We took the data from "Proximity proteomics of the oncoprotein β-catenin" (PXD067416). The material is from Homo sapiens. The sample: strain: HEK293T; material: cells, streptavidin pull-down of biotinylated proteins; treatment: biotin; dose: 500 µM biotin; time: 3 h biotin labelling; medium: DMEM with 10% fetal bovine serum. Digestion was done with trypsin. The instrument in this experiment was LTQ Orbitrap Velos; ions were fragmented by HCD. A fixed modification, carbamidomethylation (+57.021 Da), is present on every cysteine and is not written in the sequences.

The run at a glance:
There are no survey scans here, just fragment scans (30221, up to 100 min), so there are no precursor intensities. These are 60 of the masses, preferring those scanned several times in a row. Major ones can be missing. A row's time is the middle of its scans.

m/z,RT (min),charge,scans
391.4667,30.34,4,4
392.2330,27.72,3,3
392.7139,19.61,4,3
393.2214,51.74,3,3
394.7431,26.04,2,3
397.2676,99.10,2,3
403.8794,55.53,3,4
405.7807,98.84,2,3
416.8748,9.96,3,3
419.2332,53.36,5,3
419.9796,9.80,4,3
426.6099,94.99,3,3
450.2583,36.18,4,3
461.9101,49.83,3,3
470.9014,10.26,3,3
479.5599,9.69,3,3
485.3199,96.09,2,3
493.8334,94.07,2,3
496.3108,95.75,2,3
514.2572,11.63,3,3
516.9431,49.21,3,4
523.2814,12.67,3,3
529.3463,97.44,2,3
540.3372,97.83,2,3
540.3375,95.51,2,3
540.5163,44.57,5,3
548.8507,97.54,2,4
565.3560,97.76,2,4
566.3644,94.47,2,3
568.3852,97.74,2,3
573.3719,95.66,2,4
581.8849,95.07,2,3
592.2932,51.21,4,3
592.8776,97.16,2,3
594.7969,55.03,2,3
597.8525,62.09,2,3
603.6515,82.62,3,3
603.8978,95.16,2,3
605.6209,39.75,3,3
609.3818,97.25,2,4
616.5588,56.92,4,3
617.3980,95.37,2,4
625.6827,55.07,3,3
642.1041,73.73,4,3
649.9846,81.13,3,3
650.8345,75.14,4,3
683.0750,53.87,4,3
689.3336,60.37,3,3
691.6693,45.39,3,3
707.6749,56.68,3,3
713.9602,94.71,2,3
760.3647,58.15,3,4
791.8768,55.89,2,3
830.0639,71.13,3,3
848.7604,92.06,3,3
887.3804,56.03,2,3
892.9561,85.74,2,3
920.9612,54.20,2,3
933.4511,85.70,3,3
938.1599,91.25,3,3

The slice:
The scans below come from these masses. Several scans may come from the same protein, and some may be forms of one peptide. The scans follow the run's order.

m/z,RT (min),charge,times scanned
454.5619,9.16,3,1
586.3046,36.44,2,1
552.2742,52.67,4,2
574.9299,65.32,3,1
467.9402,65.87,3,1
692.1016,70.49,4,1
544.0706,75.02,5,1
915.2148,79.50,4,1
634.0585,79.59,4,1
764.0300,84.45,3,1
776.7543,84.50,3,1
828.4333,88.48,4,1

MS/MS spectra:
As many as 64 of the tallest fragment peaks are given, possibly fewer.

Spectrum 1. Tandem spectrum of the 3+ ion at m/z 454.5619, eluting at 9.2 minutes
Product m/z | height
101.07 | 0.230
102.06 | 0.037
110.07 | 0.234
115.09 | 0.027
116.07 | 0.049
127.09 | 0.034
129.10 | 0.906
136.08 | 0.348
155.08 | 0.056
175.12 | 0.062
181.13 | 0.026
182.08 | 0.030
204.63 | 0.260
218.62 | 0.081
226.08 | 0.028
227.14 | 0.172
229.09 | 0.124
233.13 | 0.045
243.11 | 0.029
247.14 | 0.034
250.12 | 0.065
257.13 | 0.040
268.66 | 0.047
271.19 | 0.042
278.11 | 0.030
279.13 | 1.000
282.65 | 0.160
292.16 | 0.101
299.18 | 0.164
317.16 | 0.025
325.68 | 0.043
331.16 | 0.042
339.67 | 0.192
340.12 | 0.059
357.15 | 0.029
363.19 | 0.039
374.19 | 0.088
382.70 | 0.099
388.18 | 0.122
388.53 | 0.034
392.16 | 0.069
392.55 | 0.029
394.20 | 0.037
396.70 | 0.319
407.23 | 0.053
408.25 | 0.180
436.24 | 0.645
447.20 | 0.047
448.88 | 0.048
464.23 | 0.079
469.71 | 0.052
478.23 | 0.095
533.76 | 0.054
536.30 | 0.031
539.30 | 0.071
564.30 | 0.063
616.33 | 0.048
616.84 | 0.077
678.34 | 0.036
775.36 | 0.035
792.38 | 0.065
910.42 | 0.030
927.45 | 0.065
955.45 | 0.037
Candidate peptides: no confident match

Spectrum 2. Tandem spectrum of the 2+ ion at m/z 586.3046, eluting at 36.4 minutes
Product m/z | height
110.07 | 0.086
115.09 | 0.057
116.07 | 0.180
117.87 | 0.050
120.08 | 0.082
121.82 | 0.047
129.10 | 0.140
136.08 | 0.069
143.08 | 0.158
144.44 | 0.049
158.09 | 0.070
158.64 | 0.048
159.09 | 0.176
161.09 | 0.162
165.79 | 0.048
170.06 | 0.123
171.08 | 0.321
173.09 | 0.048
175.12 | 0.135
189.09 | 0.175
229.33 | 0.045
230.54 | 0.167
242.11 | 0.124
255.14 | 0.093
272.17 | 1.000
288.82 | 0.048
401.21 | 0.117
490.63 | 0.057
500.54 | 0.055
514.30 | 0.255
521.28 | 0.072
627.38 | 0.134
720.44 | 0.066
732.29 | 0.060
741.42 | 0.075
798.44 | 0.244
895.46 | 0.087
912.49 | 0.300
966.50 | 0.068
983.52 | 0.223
Candidate peptides:
1. STANGNLLEPR (near certain)
Identified fragments:
272.17	y2
171.08	b2-H2O
912.49	y8
514.30	y4
798.44	y7
983.52	y9
189.09	b2
161.09	a2
175.12	y1
627.38	y5
242.11	b3-H2O
401.21	y3
255.14	y2-NH3
895.46	y8-NH3
741.42	y6
158.09	y1-NH3
966.50	y9-NH3
173.09	internal TA

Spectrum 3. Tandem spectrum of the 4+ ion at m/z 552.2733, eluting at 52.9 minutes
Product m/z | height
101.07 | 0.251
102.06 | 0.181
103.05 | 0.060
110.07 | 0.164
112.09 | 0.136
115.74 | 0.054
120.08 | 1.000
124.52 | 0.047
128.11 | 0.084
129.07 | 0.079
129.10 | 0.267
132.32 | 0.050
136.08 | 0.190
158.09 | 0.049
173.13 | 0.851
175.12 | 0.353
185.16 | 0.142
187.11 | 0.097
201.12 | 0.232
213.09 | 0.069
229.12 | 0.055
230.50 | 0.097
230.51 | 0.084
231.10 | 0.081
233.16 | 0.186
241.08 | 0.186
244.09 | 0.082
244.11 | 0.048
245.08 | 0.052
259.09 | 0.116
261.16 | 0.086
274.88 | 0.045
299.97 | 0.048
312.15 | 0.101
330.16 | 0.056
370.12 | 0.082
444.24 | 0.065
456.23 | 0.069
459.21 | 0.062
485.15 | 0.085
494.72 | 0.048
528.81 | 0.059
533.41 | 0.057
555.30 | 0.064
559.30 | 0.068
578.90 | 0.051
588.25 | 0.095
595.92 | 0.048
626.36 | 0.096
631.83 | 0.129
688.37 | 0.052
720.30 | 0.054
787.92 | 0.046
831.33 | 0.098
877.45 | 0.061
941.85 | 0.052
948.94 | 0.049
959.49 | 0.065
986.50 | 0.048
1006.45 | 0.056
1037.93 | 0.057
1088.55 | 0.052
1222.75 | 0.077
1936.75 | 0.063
Candidate peptides:
1. TVEEEDQIFLDGQENKRR (very likely)
Identified fragments:
120.08	imm(F)
173.13	a2
175.12	y1
101.07	imm(Q)
201.12	b2
233.16	internal IF-CO
241.08	internal EE-H2O
102.06	imm(E)
112.09	imm(R-NH3)
631.83	y10++
259.09	internal EE
312.15	b3-H2O
831.33	b7
588.25	b5
261.16	internal IF
244.09	internal DQ
231.10	internal EE-CO
444.24	y7++
459.21	b4
330.16	b3
229.12	internal VE
688.37	y11++
245.08	internal ED
158.09	y1-NH3

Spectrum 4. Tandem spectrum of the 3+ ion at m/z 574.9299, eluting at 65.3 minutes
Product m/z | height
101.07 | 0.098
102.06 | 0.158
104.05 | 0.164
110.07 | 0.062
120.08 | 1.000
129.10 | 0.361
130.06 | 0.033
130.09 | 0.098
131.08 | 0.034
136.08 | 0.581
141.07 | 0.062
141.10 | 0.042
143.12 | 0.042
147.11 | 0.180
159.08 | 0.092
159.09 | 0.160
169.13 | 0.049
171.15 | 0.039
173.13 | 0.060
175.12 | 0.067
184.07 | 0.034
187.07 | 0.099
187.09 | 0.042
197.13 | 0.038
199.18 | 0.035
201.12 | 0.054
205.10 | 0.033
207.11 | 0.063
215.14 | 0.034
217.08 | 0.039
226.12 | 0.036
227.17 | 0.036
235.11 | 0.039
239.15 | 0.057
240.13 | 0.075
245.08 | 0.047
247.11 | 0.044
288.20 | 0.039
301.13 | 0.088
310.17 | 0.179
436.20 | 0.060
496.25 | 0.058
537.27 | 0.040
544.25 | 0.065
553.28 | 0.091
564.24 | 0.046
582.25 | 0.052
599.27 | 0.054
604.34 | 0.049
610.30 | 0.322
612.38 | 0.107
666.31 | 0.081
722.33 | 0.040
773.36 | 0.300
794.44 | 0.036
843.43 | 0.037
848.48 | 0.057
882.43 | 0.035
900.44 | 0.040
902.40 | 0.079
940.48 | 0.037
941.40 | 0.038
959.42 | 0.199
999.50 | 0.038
Candidate peptides:
1. QKDGTSFGEYGGWYK (near certain)
Identified fragments:
120.08	b2-H2O++
136.08	imm(Y)
129.10	y1-H2O
610.30	y5
773.36	y6
959.42	y8
147.11	y1
310.17	y2
159.09	imm(W)
102.06	imm(E)
187.07	internal GE
130.09	y1-NH3
101.07	a1
159.08	internal GT
553.28	y4
301.13	internal GGW
902.40	y7
240.13	b2-NH3
207.11	internal SF-CO
141.07	internal GT-H2O
496.25	y3
239.15	b2-H2O
599.27	b6-H2O
235.11	internal SF
941.40	y8-H2O
131.08	internal GT-CO
205.10	internal FG

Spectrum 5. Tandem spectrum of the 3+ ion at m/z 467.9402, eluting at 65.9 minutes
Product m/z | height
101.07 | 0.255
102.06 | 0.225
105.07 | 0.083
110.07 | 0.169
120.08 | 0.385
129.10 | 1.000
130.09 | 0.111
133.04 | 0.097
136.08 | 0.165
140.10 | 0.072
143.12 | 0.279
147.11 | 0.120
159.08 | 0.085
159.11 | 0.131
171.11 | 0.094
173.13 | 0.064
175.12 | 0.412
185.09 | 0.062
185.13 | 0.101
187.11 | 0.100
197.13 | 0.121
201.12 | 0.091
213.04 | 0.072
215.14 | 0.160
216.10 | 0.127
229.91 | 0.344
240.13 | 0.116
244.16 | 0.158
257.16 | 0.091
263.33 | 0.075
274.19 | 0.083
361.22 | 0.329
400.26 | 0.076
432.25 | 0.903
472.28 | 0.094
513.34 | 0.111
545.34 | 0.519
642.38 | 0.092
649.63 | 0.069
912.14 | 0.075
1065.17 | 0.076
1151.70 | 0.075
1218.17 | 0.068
Candidate peptides:
1. GLKTLESQLASVR (near certain)
Identified fragments:
432.25	y4
545.34	y5
175.12	y1
361.22	y3
143.12	a2
101.07	imm(Q)
102.06	imm(E)
513.34	b5
472.28	internal KTLE
171.11	b2
642.38	b6
257.16	y2-NH3
274.19	y2
400.26	b4

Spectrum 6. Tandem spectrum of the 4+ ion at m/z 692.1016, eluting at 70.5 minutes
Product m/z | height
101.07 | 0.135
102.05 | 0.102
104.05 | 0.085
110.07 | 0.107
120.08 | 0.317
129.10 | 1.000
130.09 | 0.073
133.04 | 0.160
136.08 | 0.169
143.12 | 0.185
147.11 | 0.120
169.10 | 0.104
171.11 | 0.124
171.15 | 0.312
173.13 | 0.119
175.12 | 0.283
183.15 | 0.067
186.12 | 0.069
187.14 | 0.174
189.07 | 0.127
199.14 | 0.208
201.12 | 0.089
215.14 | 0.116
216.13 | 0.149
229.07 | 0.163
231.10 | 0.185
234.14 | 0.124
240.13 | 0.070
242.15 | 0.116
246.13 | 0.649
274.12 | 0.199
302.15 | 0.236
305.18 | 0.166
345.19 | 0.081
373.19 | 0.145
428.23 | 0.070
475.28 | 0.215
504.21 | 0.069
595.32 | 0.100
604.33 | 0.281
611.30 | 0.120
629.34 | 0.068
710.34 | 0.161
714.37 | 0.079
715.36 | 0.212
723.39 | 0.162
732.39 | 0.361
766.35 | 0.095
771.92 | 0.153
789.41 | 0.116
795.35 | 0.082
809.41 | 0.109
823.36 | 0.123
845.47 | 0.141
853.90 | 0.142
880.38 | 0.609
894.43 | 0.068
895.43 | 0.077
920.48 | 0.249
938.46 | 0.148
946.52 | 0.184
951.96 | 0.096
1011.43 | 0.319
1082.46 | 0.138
Candidate peptides:
1. CLTEVGKATGRPECFLTIQEGLASK (very likely)
Identified fragments:
129.10	y1-H2O
246.13	a2
732.39	y7
120.08	imm(F)
604.33	y6
475.28	y5
715.36	y7-NH3
274.12	b2
946.52	y9
305.18	y3
133.04	a1
216.13	y2-H2O
853.90	b15++
845.47	y8
101.07	imm(Q)
234.14	y2
147.11	y1
242.15	internal GLA
102.05	imm(E)
951.96	b17-H2O++
201.12	y4-NH3++
714.37	y7-H2O
130.09	y1-NH3
504.21	b4

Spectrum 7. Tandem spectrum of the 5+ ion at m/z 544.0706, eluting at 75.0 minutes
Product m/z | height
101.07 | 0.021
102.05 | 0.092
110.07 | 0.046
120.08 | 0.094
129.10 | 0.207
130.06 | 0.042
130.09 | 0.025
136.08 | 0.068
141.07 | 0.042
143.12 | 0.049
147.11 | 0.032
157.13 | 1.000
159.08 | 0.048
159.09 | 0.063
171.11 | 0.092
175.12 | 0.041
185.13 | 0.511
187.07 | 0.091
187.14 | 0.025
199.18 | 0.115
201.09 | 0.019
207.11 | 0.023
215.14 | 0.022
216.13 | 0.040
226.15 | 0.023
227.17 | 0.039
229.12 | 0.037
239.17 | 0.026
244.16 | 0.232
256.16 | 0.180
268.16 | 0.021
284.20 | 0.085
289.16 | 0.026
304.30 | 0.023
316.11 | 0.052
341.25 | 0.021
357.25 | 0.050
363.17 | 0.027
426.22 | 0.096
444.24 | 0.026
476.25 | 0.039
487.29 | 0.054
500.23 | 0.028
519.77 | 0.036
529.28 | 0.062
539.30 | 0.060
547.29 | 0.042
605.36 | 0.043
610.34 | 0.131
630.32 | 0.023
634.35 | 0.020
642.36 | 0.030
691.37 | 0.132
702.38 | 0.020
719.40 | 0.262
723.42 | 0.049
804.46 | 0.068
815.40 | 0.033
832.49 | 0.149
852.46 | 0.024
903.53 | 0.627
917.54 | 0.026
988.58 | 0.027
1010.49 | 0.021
Candidate peptides:
1. SKLDWESFKEEEGIGEELAIHNR (very likely)
Identified fragments:
610.34	y5
426.22	y3
120.08	imm(F)
102.05	imm(E)
159.09	imm(W)
539.30	y4
723.42	y6
110.07	imm(H)
175.12	y1
216.13	b2
519.77	y9++
289.16	y2
444.24	b4
852.46	y7
630.32	b5

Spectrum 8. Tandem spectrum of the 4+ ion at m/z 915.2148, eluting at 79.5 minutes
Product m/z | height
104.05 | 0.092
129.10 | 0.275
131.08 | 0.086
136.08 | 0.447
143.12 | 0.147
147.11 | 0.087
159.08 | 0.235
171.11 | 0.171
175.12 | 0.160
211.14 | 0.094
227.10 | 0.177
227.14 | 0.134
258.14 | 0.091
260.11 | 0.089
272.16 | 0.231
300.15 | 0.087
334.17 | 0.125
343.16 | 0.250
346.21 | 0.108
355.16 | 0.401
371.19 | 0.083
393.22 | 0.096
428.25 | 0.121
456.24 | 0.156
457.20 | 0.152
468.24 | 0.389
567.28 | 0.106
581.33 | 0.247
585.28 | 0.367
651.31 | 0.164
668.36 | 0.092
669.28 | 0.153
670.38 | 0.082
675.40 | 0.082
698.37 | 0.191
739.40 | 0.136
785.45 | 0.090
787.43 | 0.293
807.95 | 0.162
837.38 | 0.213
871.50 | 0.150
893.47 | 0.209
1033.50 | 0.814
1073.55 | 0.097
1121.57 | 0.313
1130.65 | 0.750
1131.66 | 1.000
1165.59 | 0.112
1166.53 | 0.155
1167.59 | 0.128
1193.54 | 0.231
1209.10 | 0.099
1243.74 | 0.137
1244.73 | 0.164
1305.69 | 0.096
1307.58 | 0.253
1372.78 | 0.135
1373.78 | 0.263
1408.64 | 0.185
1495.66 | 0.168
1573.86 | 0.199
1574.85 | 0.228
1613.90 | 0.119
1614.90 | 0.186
Candidate peptides:
1. SAIPEQIISSTLSSPSSN(+0.98)APDPCAKETVLSALKEK isolated at M+1 (likely)
2. SAIPEQIISSTLSSPSSNAPDPCAKETVLSALKEK isolated at M+2 (long shot)
Deamidation and a 13C precursor both add about 1 Da.
Identified fragments (first sequence):
787.43	y14++
129.10	y1-H2O
159.08	b2
272.16	b3
1574.85	y14 isotope
893.47	y16++
1573.86	y14
739.40	b7
1165.59	y22++
1209.10	y23++
1073.55	y20++
258.14	y2-H2O
147.11	y1
131.08	a2
675.40	y6

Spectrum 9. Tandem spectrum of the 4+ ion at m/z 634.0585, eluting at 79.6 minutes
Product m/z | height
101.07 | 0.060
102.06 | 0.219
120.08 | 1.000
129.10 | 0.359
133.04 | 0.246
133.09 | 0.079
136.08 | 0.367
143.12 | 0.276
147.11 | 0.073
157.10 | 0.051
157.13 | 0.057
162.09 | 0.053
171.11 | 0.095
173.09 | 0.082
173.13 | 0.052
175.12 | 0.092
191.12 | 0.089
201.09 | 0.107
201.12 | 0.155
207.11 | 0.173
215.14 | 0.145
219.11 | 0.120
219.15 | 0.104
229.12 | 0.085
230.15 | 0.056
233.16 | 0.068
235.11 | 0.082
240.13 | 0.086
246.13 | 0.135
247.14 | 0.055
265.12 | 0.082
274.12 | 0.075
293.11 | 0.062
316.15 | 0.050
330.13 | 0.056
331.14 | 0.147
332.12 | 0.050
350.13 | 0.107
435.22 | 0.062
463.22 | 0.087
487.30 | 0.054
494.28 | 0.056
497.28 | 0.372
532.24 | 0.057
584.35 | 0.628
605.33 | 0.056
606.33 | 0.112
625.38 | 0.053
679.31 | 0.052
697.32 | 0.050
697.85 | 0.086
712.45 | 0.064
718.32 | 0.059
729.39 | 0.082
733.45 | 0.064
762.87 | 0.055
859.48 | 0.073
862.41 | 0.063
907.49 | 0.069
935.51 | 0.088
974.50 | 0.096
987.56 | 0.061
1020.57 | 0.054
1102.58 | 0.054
Candidate peptides:
1. FSDLFSLAEEYEDSSTKPPKSR (near certain)
Identified fragments:
120.08	imm(F)
584.35	y5
136.08	imm(Y)
102.06	imm(E)
207.11	a2
350.13	b3
175.12	y1
463.22	b4
697.85	y12++
235.11	b2
712.45	y6
862.41	y15++
435.22	a4
987.56	y9
494.28	y9++
330.13	internal AEE
1102.58	y10
487.30	y4
679.31	b6-H2O
316.15	internal SDL
697.32	b6
332.12	b3-H2O

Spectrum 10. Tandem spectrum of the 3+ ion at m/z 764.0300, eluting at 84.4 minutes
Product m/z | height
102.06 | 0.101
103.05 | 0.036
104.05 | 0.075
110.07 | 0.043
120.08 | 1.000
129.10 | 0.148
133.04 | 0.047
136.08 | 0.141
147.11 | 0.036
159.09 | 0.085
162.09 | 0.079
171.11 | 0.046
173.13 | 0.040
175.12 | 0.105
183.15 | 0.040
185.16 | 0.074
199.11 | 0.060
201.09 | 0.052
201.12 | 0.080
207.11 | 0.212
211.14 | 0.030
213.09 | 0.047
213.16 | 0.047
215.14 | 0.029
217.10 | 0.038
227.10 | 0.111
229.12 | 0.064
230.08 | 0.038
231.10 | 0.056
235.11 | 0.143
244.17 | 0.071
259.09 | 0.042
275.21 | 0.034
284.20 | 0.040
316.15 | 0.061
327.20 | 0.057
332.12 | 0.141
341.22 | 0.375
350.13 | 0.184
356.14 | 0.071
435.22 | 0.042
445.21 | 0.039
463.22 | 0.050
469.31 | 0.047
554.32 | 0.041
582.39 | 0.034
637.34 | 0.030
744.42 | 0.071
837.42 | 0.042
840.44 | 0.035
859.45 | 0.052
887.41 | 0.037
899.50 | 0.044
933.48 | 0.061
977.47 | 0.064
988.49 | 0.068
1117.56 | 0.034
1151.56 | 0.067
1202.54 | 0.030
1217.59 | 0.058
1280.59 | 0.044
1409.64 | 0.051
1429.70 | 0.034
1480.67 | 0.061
Against scan 9, the neutral mass is about 243.14 Da lighter. Recurring here: that scan's b2, b3 and b4. Moved by the same mass: that scan's y4 to 244.17 (y2 here), y5 to 341.22 (y3 here), y6 to 469.31 (y4 here), y9 to 744.42 (y7 here), y10 to 859.45 (y8 here).
Candidate peptides:
1. FSDLFSLAEEYEDSSTKPPK (near certain)
Identified fragments:
120.08	imm(F)
341.22	y3
207.11	a2
350.13	b3
129.10	y1-H2O
235.11	b2
332.12	b3-H2O
136.08	imm(Y)
102.06	imm(E)
201.12	internal SL
244.17	y2
744.42	y7
988.49	y9
1151.56	y10
229.12	internal DL
316.15	internal SDL
1480.67	y13
327.20	internal TKP
231.10	internal EE-CO
859.45	y8
201.09	internal AE
1409.64	y12
463.22	b4
469.31	y4
171.11	y3++
1280.59	y11
435.22	a4
259.09	internal EE
173.13	internal SL-CO
445.21	b4-H2O
217.10	b2-H2O
147.11	y1

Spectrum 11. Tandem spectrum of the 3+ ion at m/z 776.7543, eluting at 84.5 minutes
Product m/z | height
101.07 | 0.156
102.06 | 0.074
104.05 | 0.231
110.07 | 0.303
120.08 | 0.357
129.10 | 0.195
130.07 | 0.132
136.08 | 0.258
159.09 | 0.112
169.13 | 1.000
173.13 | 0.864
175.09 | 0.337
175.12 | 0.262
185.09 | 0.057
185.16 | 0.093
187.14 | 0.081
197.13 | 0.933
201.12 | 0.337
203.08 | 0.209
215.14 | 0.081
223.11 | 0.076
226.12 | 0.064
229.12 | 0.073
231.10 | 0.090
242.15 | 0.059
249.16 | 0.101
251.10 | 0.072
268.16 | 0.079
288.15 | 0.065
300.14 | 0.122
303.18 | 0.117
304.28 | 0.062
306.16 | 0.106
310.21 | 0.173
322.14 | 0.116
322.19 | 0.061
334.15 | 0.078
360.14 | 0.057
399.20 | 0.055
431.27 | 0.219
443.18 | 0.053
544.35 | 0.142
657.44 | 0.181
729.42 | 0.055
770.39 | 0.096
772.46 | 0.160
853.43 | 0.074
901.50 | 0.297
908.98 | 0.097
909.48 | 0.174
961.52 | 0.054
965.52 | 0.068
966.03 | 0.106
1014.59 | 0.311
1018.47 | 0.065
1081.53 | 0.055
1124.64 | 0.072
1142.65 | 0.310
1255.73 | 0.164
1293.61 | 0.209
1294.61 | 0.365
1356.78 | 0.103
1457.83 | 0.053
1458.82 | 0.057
Candidate peptides:
1. MAPVITEETTLQLEDIIKQR (near certain)
Identified fragments:
175.09	a2
1014.59	y8
1142.65	y9
901.50	y7
175.12	y1
104.05	imm(M)
431.27	y3
203.08	b2
657.44	y5
909.48	y15++ isotope
310.21	internal PVI
1255.73	y10
772.46	y6
101.07	imm(Q)
544.35	y4
300.14	b3
303.18	y2
1356.78	y11
908.98	y15++
268.16	internal APV
102.06	imm(E)
1124.64	y9-H2O
965.52	y16++
360.14	internal TEE
729.42	y12++
399.20	b4
1457.83	y12

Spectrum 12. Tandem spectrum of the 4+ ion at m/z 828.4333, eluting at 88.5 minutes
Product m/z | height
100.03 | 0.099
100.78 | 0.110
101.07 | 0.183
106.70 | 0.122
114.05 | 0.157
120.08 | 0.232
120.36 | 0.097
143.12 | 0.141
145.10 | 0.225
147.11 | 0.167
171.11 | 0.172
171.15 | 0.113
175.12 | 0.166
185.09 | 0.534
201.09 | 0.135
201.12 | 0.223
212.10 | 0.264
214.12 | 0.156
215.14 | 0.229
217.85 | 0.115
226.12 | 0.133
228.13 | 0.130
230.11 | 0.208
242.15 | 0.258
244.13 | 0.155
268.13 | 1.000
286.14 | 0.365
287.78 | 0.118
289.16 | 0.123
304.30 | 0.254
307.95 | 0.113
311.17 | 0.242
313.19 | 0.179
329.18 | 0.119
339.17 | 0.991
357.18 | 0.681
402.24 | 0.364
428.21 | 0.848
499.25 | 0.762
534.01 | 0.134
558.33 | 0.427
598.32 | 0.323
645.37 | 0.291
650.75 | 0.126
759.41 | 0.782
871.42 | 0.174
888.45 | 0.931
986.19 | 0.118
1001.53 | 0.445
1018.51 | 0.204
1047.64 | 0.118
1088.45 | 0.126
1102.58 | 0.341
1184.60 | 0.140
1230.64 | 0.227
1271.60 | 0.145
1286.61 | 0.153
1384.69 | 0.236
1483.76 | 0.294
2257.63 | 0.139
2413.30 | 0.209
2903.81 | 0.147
Candidate peptides:
1. (+42.01)-AATAAAVVAEEDTELRDLLVQTLENSGVLNR (near certain)
Identified fragments:
268.13	b3-H2O
339.17	b4-H2O
888.45	y8
428.21	b5
759.41	y7
499.25	b6
357.18	b4
185.09	b2
1001.53	y9
558.33	y5
286.14	b3
402.24	y3
1102.58	y10
598.32	b7
645.37	y6
212.10	internal QT-H2O
242.15	internal AAV
215.14	internal TL
1230.64	y11
230.11	internal QT
101.07	imm(Q)
313.19	internal AAAV
871.42	y8-NH3
171.11	internal AV
175.12	y1
114.05	b1
214.12	internal AAA
244.13	internal ATA
143.12	internal AV-CO
201.09	internal AE
226.12	internal ATA-H2O
228.13	internal VQ
289.16	y2
329.18	a4

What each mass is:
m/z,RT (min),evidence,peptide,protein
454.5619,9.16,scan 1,unknown,-
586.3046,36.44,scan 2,STANGNLLEPR,POM121C (or a close relative)
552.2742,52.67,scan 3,TVEEEDQIFLDGQENKRR,POM121C (or a close relative)
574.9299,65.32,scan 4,QKDGTSFGEYGGWYK,KLC1
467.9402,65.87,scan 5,GLKTLESQLASVR,CC2D1B
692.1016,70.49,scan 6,CLTEVGKATGRPECFLTIQEGLASK,MPHOSPH10
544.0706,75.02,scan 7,SKLDWESFKEEEGIGEELAIHNR,CFDP1
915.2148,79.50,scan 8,SAIPEQIISSTLSSPSSN(+0.98)APDPCAKETVLSALKEK isolated at M+1 (uncertain),POM121C (or a close relative)
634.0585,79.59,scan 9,FSDLFSLAEEYEDSSTKPPKSR,INTS3
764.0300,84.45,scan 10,FSDLFSLAEEYEDSSTKPPK,INTS3
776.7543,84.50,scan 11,MAPVITEETTLQLEDIIKQR,MPHOSPH10
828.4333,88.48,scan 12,(+42.01)-AATAAAVVAEEDTELRDLLVQTLENSGVLNR,CEP43

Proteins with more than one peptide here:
- Scans 2, 3 and 8: 3 peptides of Nuclear envelope pore membrane protein POM 121C (POM121C, A8CG34). These scans cover residues 100-110, 262-296 and 301-318 of its 1229 residues. Each could also come from a close relative.
- Scans 6 and 11: 2 peptides of U3 small nucleolar ribonucleoprotein protein MPP10 (MPHOSPH10, O00566). These scans cover residues 14-38 and 413-432 of its 681 residues.
- Scans 9 and 10: 2 peptides of Integrator complex subunit 3 (INTS3, Q68E01). These scans cover residues 967-988 of its 1043 residues.